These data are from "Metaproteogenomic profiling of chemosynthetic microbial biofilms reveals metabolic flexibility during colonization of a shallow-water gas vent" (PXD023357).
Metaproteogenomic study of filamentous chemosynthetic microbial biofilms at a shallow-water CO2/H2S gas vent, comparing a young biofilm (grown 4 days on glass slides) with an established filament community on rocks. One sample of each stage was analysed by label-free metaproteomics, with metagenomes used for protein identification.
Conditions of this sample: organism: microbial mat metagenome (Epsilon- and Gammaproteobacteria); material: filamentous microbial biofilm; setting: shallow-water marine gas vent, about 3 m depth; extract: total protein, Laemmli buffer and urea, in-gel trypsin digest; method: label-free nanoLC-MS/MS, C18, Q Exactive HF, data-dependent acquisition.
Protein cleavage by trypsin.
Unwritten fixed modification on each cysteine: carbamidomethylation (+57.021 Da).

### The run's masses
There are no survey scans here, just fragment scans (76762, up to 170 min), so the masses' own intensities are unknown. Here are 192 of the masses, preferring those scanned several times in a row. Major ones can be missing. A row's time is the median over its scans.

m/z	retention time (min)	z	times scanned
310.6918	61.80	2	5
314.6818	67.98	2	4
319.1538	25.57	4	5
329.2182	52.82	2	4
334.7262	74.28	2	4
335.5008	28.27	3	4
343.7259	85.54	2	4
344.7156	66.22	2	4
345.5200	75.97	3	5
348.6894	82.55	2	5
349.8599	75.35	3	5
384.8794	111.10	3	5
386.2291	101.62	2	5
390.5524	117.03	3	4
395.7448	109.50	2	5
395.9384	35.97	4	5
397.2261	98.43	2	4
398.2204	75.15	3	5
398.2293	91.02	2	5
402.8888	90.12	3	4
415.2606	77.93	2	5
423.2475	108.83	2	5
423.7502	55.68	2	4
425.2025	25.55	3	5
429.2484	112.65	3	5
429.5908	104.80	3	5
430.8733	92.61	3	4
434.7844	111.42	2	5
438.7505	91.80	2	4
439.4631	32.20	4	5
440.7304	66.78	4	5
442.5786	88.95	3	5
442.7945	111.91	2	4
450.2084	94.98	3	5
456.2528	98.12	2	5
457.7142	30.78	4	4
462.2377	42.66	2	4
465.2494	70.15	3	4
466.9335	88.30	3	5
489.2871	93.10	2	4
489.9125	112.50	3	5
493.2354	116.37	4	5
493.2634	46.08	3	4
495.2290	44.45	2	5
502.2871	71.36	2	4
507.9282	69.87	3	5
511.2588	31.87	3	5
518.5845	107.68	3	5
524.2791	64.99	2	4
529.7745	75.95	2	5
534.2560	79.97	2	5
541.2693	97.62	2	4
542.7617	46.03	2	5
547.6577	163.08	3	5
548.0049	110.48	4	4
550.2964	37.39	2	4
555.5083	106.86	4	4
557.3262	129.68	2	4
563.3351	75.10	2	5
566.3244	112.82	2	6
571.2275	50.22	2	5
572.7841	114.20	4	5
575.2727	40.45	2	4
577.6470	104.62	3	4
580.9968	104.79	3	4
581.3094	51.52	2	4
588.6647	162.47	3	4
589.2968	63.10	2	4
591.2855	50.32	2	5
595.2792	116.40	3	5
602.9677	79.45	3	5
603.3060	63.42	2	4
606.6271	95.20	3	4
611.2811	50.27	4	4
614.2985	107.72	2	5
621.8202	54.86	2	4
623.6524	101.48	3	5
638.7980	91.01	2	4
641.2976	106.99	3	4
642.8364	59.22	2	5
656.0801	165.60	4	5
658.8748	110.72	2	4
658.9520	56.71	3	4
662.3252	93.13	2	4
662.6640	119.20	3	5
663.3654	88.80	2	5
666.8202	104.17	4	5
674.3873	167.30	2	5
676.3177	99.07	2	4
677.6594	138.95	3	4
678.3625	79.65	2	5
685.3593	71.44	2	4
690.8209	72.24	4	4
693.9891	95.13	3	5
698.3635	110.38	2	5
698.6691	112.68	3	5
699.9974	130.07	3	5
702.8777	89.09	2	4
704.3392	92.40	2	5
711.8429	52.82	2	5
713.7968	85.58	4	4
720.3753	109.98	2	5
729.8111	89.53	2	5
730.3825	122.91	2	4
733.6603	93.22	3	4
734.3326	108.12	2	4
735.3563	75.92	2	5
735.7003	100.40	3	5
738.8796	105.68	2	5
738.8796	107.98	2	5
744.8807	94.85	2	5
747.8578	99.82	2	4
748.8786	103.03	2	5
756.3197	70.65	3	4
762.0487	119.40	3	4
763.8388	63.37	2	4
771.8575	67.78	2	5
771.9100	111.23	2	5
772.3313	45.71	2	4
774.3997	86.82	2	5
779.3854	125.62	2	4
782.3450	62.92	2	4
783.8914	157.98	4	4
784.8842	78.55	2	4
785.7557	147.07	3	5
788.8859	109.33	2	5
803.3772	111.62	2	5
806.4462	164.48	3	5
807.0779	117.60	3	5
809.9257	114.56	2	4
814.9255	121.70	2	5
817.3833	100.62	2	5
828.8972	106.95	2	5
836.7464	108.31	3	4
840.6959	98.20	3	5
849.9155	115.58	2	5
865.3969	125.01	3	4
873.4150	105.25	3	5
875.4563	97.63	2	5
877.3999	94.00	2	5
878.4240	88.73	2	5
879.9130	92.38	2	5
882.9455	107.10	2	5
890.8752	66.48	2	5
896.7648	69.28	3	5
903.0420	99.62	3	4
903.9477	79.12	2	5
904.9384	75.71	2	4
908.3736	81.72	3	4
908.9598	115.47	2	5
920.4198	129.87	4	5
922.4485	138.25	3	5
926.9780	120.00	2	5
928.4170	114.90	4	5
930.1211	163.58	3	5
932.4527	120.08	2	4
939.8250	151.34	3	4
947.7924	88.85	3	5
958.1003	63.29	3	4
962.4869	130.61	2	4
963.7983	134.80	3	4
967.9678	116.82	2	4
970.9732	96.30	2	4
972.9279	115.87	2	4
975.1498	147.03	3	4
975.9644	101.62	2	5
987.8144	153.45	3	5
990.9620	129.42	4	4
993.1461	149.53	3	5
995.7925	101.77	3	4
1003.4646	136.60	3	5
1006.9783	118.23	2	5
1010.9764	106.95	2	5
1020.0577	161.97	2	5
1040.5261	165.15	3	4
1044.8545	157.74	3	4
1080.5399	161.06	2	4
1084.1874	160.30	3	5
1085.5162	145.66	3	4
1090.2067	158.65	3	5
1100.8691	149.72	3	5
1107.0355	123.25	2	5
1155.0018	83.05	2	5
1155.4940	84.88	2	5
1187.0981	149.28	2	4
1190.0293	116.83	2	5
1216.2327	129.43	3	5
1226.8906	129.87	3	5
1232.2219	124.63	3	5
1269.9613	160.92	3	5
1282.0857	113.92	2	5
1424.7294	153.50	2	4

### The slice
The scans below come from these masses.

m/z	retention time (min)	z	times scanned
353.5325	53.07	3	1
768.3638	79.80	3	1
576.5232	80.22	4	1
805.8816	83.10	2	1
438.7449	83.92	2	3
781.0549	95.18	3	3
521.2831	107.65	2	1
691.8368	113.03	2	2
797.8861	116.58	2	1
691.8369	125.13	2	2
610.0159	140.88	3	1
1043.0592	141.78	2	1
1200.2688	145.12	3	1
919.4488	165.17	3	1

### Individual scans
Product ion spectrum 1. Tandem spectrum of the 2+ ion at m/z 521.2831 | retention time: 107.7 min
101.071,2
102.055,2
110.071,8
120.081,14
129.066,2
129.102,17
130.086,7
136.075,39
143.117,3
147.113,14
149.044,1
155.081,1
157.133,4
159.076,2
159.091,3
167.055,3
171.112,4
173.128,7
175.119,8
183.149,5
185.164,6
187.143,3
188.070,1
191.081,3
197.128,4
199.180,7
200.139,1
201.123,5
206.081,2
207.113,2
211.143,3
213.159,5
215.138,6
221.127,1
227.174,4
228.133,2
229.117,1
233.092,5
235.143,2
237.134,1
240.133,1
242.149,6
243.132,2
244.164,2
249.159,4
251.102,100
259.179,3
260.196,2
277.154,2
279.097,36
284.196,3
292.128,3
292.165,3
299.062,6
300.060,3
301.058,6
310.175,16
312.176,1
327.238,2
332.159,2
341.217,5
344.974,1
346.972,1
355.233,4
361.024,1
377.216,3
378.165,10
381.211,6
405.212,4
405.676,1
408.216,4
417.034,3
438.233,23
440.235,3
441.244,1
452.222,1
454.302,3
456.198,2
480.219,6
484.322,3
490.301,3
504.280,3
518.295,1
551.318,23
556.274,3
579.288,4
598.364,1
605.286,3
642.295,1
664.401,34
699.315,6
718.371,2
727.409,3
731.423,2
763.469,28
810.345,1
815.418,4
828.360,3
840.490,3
Possible sequences:
  DYVLIGAYK	very strong
Matched peaks:
147.113 y1
310.175 y2
381.211 y3
438.233 y4
551.318 y5
664.401 y6
763.469 y7
279.097 b2
378.165 b3
129.102 y1-H2O
130.086 y1-NH3
292.165 y2-H2O
251.102 a2
101.071 int. GA-CO
129.066 int. GA
143.117 int. IG-CO
171.112 int. IG
185.164 int. VL-CO
199.180 int. LI-CO
213.159 int. VL
227.174 int. LI
242.149 int. IGA
284.196 int. LIG
292.128 int. GAY
355.233 int. LIGA
405.212 int. IGAY
136.075 imm. Y

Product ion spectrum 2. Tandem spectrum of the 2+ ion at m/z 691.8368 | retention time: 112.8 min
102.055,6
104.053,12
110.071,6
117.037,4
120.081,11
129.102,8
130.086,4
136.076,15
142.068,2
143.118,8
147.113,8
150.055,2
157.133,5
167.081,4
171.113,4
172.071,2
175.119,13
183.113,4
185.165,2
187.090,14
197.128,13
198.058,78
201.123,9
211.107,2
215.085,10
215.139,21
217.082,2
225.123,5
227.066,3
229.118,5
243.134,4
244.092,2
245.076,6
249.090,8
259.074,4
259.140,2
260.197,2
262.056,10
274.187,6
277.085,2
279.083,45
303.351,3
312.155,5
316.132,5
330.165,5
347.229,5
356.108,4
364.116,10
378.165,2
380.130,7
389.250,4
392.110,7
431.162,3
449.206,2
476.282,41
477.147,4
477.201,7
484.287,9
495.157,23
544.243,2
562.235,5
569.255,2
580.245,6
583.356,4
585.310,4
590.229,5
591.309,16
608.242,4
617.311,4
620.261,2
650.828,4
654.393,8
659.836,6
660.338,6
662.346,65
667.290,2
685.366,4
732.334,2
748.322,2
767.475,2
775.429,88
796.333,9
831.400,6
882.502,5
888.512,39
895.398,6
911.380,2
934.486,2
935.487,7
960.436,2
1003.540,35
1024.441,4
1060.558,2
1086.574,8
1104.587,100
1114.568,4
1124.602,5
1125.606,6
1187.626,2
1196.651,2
Possible sequences:
  MM(ox)TDIIADSLTR	moderate
  M(ox)MTDIIADSLTR	very weak
Too few site-determining ions to place the modification firmly.
Matched peaks, taking the likeliest candidate:
175.119 y1
389.250 y3
476.282 y4
591.309 y5
662.346 y6
775.429 y7
888.512 y8
1003.540 y9
1104.587 y10
279.083 b2
380.130 b3
495.157 b4
608.242 b5
259.140 y2-NH3
1086.574 y10-H2O
1187.626 y11-CH4SO
617.311 y11-H2O^2
215.085 b2-CH4SO
316.132 b3-CH4SO
477.147 b4-H2O
544.243 b5-CH4SO
590.229 b5-H2O
580.245 a5
659.836 prec-CH4SO^2
183.113 int. SL-H2O
197.128 int. LT-H2O
201.123 int. SL
215.139 int. LT
217.082 int. TD
229.118 int. DI
249.090 int. M(ox)T
312.155 int. TDI-H2O
330.165 int. TDI
364.116 int. M(ox)TD
477.201 int. M(ox)TDI
104.053 imm. M
660.338 prec-CH4SO^2+i

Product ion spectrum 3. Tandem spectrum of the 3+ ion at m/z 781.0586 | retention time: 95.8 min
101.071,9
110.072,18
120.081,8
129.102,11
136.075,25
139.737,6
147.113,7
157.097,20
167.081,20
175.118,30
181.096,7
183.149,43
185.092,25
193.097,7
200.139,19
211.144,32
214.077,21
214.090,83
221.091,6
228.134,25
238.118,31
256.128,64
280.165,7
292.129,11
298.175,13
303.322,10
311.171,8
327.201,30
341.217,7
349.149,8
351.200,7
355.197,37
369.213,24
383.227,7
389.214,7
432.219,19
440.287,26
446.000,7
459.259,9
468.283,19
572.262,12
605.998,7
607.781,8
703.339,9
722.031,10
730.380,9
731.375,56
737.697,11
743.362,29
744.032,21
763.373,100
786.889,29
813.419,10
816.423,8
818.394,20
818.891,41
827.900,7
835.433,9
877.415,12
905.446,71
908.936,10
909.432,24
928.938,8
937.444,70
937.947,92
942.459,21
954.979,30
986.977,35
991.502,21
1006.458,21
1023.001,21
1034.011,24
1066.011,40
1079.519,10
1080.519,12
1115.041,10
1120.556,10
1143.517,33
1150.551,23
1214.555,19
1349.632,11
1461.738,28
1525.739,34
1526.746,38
Possible sequences:
  IPSAVGYQPTLSREM(ox)GALQER, carrying a sodium ion in place of a proton (+21.982 Da) at an undetermined site	weak
Matched peaks:
175.118 y1
432.219 y3
1214.555 y10
607.781 y10^2
1525.739 y13
763.373 y13^2
908.936 y15^2
937.444 y16^2
986.977 y17^2
1066.011 y19^2
743.362 y20^3
211.144 b2
298.175 b3
369.213 b4
468.283 b5
816.423 b8
1150.551 y10-CH4SO
1461.738 y13-CH4SO
731.375 y13-CH4SO^2
818.394 y14-H2O^2
818.891 y14-NH3^2
905.446 y16-CH4SO^2
928.938 y16-NH3^2
954.979 y17-CH4SO^2
1034.011 y19-CH4SO^2
280.165 b3-H2O
351.200 b4-H2O
183.149 a2
341.217 a4
440.287 a5
228.134 int. AVG
238.118 int. PSA-H2O
256.128 int. PSA
349.149 int. GYQ
355.197 int. PSAV
101.071 imm. Q
136.075 imm. Y
937.947 y16^2+i
1526.746 y13+i

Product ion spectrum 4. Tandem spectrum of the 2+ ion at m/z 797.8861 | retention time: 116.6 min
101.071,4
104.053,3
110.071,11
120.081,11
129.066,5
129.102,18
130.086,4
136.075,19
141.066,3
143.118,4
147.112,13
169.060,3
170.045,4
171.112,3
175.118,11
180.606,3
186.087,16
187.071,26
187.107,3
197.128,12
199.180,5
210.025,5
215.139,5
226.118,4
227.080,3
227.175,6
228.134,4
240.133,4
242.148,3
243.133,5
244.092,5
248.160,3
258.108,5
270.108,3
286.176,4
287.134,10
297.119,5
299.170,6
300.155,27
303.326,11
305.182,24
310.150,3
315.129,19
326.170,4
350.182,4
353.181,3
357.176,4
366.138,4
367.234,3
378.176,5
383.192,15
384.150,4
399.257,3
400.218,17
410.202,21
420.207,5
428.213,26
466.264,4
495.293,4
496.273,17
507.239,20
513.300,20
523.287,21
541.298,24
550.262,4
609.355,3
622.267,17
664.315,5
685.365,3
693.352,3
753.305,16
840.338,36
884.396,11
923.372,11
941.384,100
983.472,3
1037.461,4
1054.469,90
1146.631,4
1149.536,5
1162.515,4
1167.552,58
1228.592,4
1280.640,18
Possible sequences:
  GAGELLITSMDSDGTK	very strong
Matched peaks:
147.112 y1
248.160 y2
305.182 y3
420.207 y4
507.239 y5
622.267 y6
753.305 y7
840.338 y8
941.384 y9
1054.469 y10
1167.552 y11
1280.640 y12
129.066 b2
186.087 b3
315.129 b4
428.213 b5
541.298 b6
129.102 y1-H2O
130.086 y1-NH3
923.372 y9-H2O
1149.536 y11-H2O
297.119 b4-H2O
410.202 b5-H2O
523.287 b6-H2O
101.071 a2
287.134 a4
400.218 a5
513.300 a6
169.060 int. GE-H2O
187.071 int. GE
197.128 int. IT-H2O
199.180 int. LL-CO
215.139 int. IT
227.175 int. LL
243.133 int. EL
258.108 int. AGE
300.155 int. GEL
104.053 imm. M

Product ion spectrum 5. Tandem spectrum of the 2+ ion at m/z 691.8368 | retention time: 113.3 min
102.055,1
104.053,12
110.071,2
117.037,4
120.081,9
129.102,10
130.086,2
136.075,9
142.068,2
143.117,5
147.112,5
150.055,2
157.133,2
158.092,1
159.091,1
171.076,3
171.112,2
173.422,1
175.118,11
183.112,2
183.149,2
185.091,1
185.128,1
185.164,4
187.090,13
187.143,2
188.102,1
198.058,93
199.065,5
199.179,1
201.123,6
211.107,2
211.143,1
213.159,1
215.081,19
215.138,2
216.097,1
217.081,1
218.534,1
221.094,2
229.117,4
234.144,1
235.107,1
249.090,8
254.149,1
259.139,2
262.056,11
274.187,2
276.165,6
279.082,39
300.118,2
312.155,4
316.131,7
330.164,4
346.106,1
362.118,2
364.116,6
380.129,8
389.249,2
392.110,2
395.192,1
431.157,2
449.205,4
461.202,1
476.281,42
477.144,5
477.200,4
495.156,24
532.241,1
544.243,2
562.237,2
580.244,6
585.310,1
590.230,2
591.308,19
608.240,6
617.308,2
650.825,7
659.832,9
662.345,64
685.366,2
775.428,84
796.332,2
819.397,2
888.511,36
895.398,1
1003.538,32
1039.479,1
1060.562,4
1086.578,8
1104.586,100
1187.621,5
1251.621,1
Possible sequences:
  MM(ox)TDIIADSLTR	strong
  M(ox)MTDIIADSLTR	very weak
Too few site-determining ions to place the modification firmly.
Matched peaks, taking the likeliest candidate:
175.118 y1
276.165 y2
389.249 y3
476.281 y4
591.308 y5
662.345 y6
775.428 y7
888.511 y8
1003.538 y9
1104.586 y10
1251.621 y11
279.082 b2
380.129 b3
495.156 b4
608.240 b5
158.092 y1-NH3
259.139 y2-NH3
1086.578 y10-H2O
1187.621 y11-CH4SO
617.308 y11-H2O^2
316.131 b3-CH4SO
362.118 b3-H2O
431.157 b4-CH4SO
477.144 b4-H2O
544.243 b5-CH4SO
590.230 b5-H2O
580.244 a5
659.832 prec-CH4SO^2
157.133 int. IA-CO
183.112 int. SL-H2O
185.128 int. IA
187.143 int. LT-CO
201.123 int. SL
215.138 int. LT
217.081 int. TD
221.094 int. M(ox)T-CO
229.117 int. DI
249.090 int. M(ox)T
312.155 int. TDI-H2O
330.164 int. TDI
346.106 int. M(ox)TD-H2O
364.116 int. M(ox)TD
477.200 int. M(ox)TDI
104.053 imm. M

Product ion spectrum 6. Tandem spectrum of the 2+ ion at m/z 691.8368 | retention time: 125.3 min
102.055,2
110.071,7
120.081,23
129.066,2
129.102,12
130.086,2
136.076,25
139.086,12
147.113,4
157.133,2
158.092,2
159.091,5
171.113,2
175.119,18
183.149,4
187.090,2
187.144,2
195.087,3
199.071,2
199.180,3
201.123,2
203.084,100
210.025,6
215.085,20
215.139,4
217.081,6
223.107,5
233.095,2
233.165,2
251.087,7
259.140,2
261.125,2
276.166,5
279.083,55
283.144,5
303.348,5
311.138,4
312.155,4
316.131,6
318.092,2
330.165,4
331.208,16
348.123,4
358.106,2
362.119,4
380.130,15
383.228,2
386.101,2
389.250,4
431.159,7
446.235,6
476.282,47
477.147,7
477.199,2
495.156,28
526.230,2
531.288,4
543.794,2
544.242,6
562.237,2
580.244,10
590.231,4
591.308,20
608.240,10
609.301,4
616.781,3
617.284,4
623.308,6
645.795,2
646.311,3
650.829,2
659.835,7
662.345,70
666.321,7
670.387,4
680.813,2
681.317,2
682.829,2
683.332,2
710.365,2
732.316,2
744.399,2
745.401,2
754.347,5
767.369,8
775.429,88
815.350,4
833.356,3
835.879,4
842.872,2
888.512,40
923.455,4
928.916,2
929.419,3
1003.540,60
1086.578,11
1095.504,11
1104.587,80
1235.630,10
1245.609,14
Same precursor as scan 5, but 12 min later. A modification may sit on another residue here, which would move the fragments between the two sites. The peaks in common include scan 5's y3, y4, y5, y6, y7, y8, y9 and y10.
Possible sequences:
  M(ox)MTDIIADSLTR	strong
  MM(ox)TDIIADSLTR	very weak
Too few site-determining ions to place the modification firmly.
Matched peaks, taking the likeliest candidate:
175.119 y1
276.166 y2
389.250 y3
476.282 y4
591.308 y5
662.345 y6
775.429 y7
888.512 y8
1003.540 y9
1104.587 y10
1235.630 y11
279.083 b2
380.130 b3
495.156 b4
608.240 b5
158.092 y1-NH3
259.140 y2-NH3
1086.578 y10-H2O
543.794 y10-H2O^2
215.085 b2-CH4SO
316.131 b3-CH4SO
362.119 b3-H2O
431.159 b4-CH4SO
477.147 b4-H2O
544.242 b5-CH4SO
590.231 b5-H2O
251.087 a2
580.244 a5
659.835 prec-CH4SO^2
682.829 prec-H2O^2
187.144 int. LT-CO
199.071 int. TD-H2O
201.123 int. SL
215.139 int. LT
217.081 int. TD
233.095 int. MT
312.155 int. TDI-H2O
330.165 int. TDI
348.123 int. MTD
683.332 prec-H2O^2+i

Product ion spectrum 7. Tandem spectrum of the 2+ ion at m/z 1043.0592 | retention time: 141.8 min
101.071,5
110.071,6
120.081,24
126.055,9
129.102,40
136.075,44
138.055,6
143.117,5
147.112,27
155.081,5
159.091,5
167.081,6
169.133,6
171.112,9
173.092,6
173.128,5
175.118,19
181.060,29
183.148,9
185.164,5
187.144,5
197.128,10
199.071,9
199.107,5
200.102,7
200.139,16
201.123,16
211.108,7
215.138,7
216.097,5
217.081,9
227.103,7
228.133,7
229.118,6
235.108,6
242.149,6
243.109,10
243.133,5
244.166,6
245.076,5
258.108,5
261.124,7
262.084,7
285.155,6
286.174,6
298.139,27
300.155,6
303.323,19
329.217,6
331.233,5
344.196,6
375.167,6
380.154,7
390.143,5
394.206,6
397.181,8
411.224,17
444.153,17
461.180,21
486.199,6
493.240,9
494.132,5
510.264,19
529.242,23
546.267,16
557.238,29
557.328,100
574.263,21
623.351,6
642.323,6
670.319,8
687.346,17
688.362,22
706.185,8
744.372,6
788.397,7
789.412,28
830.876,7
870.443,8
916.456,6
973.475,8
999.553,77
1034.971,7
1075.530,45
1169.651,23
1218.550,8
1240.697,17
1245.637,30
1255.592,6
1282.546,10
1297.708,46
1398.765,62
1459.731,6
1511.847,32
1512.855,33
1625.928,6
Possible sequences:
  AGANM(ox)IITGAGLPLTMPE(me)AVK	weak
Matched peaks:
147.112 y1
557.328 y5
688.362 y6
789.412 y7
999.553 y9
1169.651 y11
1240.697 y12
1297.708 y13
1398.765 y14
1511.847 y15
200.102 b3
461.180 b5
574.263 b6
687.346 b7
788.397 b8
916.456 b10
973.475 b11
129.102 y1-H2O
397.181 b5-CH4SO
444.153 b5-NH3
510.264 b6-CH4SO
557.238 b6-NH3
623.351 b7-CH4SO
670.319 b7-NH3
101.071 a2
546.267 a6
143.117 int. GL-CO
171.112 int. GL
187.144 int. IT-CO
197.128 int. IT-H2O
215.138 int. IT
242.149 int. AGL
243.109 int. GAN
261.124 int. M(ox)I
262.084 int. NM(ox)
375.167 int. NM(ox)I
390.143 int. GANM(ox)
411.224 int. PE(me)AV
1512.855 y15+i

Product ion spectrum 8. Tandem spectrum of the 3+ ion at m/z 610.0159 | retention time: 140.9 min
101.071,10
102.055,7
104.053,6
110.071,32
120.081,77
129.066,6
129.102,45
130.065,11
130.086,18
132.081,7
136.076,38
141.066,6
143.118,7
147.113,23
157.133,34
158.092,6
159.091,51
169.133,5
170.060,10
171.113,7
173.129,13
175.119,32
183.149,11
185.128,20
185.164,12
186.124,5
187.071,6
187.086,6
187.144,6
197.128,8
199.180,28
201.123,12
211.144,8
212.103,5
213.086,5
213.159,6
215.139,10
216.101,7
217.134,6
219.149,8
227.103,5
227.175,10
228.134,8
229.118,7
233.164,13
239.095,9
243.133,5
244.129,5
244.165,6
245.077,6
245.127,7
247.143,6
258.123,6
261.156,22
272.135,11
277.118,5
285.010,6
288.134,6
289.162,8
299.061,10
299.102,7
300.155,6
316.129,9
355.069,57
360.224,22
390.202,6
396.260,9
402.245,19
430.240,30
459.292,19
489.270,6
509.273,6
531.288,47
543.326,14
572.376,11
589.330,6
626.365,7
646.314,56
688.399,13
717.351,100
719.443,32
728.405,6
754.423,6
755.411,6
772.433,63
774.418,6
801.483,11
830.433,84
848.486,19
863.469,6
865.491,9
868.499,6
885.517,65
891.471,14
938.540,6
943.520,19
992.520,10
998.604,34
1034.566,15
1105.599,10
Possible sequences:
  KGPIFTQLLLADEINR	very strong
Matched peaks:
175.119 y1
289.162 y2
402.245 y3
531.288 y4
646.314 y5
717.351 y6
830.433 y7
943.520 y8
186.124 b2
396.260 b4
543.326 b5
772.433 b7
885.517 b8
998.604 b9
158.092 y1-NH3
272.135 y2-NH3
626.365 b6-H2O
754.423 b7-H2O
755.411 b7-NH3
868.499 b8-NH3
157.133 int. LA-CO
183.149 int. PI-CO
185.128 int. LA
187.071 int. AD
199.180 int. LL-CO
211.144 int. PI
215.139 int. EI-CO
227.175 int. LL
228.134 int. IN
243.133 int. EI
245.077 int. DE
300.155 int. LAD
101.071 imm. Q
102.055 imm. E
120.081 imm. F

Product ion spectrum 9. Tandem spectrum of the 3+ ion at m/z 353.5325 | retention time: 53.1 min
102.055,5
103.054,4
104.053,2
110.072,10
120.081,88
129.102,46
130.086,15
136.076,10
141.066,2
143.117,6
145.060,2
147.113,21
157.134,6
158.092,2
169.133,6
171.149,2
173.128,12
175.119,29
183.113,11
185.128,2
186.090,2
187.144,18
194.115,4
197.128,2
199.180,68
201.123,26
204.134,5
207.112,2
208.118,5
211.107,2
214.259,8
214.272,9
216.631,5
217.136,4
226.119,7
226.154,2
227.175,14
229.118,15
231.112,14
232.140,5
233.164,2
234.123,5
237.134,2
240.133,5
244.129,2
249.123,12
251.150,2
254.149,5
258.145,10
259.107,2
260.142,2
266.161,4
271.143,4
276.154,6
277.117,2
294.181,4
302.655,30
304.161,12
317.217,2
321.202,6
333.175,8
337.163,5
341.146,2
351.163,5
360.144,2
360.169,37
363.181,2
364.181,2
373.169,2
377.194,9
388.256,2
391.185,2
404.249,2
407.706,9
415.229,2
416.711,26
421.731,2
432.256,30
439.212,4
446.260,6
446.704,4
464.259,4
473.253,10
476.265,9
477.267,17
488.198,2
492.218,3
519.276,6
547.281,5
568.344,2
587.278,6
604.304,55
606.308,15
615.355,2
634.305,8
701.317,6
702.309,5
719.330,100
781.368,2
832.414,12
Possible sequences:
  LLLDGDKER	very strong
Matched peaks:
175.119 y1
304.161 y2
432.256 y3
216.631 y3^2
547.281 y4
604.304 y5
302.655 y5^2
719.330 y6
360.169 y6^2
832.414 y7
416.711 y7^2
473.253 y8^2
227.175 b2
158.092 y1-NH3
415.229 y3-NH3
208.118 y3-NH3^2
587.278 y5-NH3
701.317 y6-H2O
702.309 y6-NH3
351.163 y6-H2O^2
407.706 y7-H2O^2
199.180 a2
201.123 int. LD-CO
229.118 int. LD
240.133 int. KE-H2O
244.129 int. DK
258.145 int. KE
373.169 int. DKE
102.055 imm. E

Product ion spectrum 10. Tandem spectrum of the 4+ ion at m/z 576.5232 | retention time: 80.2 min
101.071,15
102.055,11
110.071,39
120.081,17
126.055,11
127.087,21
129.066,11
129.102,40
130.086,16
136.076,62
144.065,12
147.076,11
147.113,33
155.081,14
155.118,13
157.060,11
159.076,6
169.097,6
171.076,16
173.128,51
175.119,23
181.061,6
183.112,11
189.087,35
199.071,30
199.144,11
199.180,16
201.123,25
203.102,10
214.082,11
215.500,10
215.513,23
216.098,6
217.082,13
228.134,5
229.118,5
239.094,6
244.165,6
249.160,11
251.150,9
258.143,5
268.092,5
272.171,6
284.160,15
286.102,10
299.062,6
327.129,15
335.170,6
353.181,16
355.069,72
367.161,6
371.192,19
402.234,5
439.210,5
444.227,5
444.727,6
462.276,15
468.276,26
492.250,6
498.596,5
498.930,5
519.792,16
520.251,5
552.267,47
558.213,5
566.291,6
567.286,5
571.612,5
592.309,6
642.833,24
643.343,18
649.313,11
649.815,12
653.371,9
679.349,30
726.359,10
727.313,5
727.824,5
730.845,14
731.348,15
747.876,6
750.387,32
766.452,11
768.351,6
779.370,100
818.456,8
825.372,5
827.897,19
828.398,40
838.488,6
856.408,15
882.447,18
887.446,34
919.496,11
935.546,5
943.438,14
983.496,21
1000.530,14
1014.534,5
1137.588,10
Possible sequences:
  ESSISSGPPYCHLHAGGNLYR at M+1	very strong
Matched peaks:
175.119 y1
679.349 y6
750.387 y7
887.446 y8
444.227 y8^2
1000.530 y9
1137.588 y10
649.313 y11^2
730.845 y12^2
779.370 y13^2
827.897 y14^2
552.267 y14^3
856.408 y15^2
943.438 y17^2
217.082 b2
983.496 y9-NH3
199.071 b2-H2O
286.102 b3-H2O
102.055 a1
189.087 a2
558.213 int. PYCH
768.351 int. PPYCHL
110.071 imm. H
136.076 imm. Y
444.727 y8^2+i
649.815 y11^2+i
731.348 y12^2+i
828.398 y14^2+i

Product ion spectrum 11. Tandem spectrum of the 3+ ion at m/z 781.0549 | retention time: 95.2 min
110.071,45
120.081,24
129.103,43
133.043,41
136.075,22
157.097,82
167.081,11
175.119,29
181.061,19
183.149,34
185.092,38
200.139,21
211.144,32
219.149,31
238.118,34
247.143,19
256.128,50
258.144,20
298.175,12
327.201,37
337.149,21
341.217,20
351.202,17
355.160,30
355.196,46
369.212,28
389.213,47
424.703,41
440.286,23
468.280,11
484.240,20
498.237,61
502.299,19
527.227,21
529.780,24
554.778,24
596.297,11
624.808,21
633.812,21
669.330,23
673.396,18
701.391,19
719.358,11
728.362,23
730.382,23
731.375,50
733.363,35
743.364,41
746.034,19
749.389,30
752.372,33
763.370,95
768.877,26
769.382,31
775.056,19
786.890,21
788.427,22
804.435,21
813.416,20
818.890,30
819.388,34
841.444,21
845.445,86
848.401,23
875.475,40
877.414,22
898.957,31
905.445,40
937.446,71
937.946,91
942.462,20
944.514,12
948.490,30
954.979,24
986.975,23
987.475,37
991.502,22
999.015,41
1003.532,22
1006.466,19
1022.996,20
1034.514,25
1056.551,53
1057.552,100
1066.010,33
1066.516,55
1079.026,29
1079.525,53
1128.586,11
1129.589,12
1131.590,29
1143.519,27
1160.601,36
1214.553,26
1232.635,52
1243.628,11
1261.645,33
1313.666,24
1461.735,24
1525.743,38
Possible sequences:
  IPSAVGYQPTLSREM(ox)GALQER with a sodium ion in place of a proton (+21.982 Da) (unlocalised)	weak
Matched peaks:
175.119 y1
1214.553 y10
1525.743 y13
763.370 y13^2
937.446 y16^2
986.975 y17^2
1066.010 y19^2
743.364 y20^3
211.144 b2
298.175 b3
369.212 b4
468.280 b5
1461.735 y13-CH4SO
731.375 y13-CH4SO^2
818.890 y14-NH3^2
905.445 y16-CH4SO^2
954.979 y17-CH4SO^2
351.202 b4-H2O
183.149 a2
341.217 a4
440.286 a5
775.056 prec-H2O^3
136.075 imm. Y
819.388 y14-NH3^2+i
937.946 y16^2+i
987.475 y17^2+i
1066.516 y19^2+i

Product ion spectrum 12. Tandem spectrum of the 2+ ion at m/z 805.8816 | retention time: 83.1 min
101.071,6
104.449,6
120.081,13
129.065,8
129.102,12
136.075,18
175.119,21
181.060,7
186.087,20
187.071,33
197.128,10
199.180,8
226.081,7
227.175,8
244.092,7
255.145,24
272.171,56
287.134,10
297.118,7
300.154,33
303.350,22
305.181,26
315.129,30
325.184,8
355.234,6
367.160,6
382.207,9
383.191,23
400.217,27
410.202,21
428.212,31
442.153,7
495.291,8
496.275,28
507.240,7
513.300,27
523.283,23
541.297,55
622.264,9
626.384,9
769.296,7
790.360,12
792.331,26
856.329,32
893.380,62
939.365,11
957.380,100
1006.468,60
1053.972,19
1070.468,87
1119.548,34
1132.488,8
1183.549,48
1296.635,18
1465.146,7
Compared with scan 4, this peptide measures about 15.99 Da heavier. Recurring here: that scan's b2, b3, b4, b5, b6, y3, y5 and y6. Moved by the same mass: scan 4's y7 to 769.296, y8 to 856.329, y9 to 957.380, y10 to 1070.468, y11 to 1183.549.
Possible sequences:
  GAGELLITSM(ox)DSDGTK	very strong
Matched peaks:
305.181 y3
507.240 y5
622.264 y6
769.296 y7
856.329 y8
957.380 y9
1070.468 y10
1183.549 y11
1296.635 y12
129.065 b2
186.087 b3
315.129 b4
428.212 b5
541.297 b6
129.102 y1-H2O
792.331 y8-CH4SO
893.380 y9-CH4SO
939.365 y9-H2O
1006.468 y10-CH4SO
1119.548 y11-CH4SO
297.118 b4-H2O
410.202 b5-H2O
523.283 b6-H2O
101.071 a2
287.134 a4
400.217 a5
513.300 a6
187.071 int. GE
199.180 int. LL-CO
227.175 int. LL
300.154 int. GEL

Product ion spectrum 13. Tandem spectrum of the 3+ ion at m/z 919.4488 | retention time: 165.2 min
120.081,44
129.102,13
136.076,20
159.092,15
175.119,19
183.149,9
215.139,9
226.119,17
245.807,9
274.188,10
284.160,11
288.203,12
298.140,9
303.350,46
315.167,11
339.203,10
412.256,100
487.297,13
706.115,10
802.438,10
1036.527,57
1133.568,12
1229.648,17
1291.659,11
Possible sequences: none found

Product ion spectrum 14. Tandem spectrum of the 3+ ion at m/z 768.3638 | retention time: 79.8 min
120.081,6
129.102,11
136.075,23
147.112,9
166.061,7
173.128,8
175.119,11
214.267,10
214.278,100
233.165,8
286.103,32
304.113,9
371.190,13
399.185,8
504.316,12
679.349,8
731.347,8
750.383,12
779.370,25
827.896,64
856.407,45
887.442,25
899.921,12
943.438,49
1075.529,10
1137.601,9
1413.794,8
Possible sequences:
  ESSISSGPPYCHLHAGGNLYR at M+1	very strong
Matched peaks:
175.119 y1
679.349 y6
750.383 y7
887.442 y8
779.370 y13^2
827.896 y14^2
856.407 y15^2
899.921 y16^2
943.438 y17^2
304.113 b3
286.103 b3-H2O
399.185 b4-H2O
136.075 imm. Y

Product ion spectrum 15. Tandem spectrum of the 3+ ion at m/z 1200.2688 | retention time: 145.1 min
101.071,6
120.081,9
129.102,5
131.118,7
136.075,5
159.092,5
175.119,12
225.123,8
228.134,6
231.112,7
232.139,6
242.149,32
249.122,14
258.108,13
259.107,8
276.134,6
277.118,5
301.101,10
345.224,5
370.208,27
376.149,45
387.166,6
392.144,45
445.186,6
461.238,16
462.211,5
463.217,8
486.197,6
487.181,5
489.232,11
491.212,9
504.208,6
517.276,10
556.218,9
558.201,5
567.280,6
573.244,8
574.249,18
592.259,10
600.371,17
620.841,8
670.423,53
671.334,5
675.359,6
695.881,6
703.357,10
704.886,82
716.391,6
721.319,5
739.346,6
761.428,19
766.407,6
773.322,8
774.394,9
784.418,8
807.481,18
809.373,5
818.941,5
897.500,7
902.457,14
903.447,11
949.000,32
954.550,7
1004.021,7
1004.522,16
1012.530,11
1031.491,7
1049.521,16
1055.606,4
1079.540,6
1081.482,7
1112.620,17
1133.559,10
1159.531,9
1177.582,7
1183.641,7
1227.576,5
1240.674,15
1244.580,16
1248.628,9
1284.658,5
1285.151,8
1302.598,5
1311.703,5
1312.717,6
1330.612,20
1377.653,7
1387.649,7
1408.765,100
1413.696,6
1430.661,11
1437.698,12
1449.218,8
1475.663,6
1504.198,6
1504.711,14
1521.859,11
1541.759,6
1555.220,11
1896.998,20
Possible sequences:
  LQQFWAEQGCNIVQPYDIPAGAGTFHPATLLR	very strong
Matched peaks:
175.119 y1
670.423 y6
807.481 y7
954.550 y8
1055.606 y9
1112.620 y10
1240.674 y12
620.841 y12^2
1311.703 y13
1408.765 y14
704.886 y14^2
1521.859 y15
761.428 y15^2
818.941 y16^2
1896.998 y18
949.000 y18^2
1284.658 y24^2
1541.759 y28^2
242.149 b2
370.208 b3
517.276 b4
703.357 b5
774.394 b6
1031.491 b8
1475.663 b12
695.881 y14-H2O^2
1004.021 y19-H2O^2
1004.522 y19-NH3^2
225.123 b2-NH3
1504.711 b27-H2O^2
675.359 a5
228.134 int. NI
231.112 int. TF-H2O
249.122 int. TF
258.108 int. EQ
276.134 int. QF
376.149 int. PYD
387.166 int. WAE
445.186 int. GCNI
462.211 int. QFW
489.232 int. PYDI
504.208 int. QPYD
101.071 imm. Q
120.081 imm. F
136.075 imm. Y
159.092 imm. W
1285.151 y24^2+i
1312.717 y13+i

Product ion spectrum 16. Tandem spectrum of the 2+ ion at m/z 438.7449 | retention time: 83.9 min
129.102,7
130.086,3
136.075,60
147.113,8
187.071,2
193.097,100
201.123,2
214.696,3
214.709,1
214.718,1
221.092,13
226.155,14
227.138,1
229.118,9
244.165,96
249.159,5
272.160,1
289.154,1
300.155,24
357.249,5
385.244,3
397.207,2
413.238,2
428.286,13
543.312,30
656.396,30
Possible sequences:
  GYIDALPK	very strong
Matched peaks:
147.113 y1
244.165 y2
357.249 y3
428.286 y4
543.312 y5
272.160 y5^2
656.396 y6
221.092 b2
129.102 y1-H2O
130.086 y1-NH3
226.155 y2-H2O
227.138 y2-NH3
193.097 a2
187.071 int. DA
201.123 int. ID-CO
229.118 int. ID
300.155 int. IDA
397.207 int. DALP
413.238 int. IDAL
136.075 imm. Y

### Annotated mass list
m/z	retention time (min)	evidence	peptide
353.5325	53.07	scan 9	LLLDGDKER
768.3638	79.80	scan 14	ESSISSGPPYCHLHAGGNLYR at M+1
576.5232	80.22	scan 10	ESSISSGPPYCHLHAGGNLYR at M+1
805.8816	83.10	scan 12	GAGELLITSM(ox)DSDGTK
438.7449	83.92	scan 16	GYIDALPK
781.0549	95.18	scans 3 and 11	IPSAVGYQPTLSREM(ox)GALQER with a sodium ion in place of a proton (+21.982 Da); the site is not settled (only a guess)
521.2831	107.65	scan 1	DYVLIGAYK
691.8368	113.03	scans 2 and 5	MM(ox)TDIIADSLTR (site uncertain)
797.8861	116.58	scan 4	GAGELLITSMDSDGTK
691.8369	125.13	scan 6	M(ox)MTDIIADSLTR (site uncertain)
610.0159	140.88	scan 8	KGPIFTQLLLADEINR
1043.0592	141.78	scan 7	AGANM(ox)IITGAGLPLTMPE(me)AVK (uncertain)
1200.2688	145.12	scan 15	LQQFWAEQGCNIVQPYDIPAGAGTFHPATLLR
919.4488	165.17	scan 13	unassigned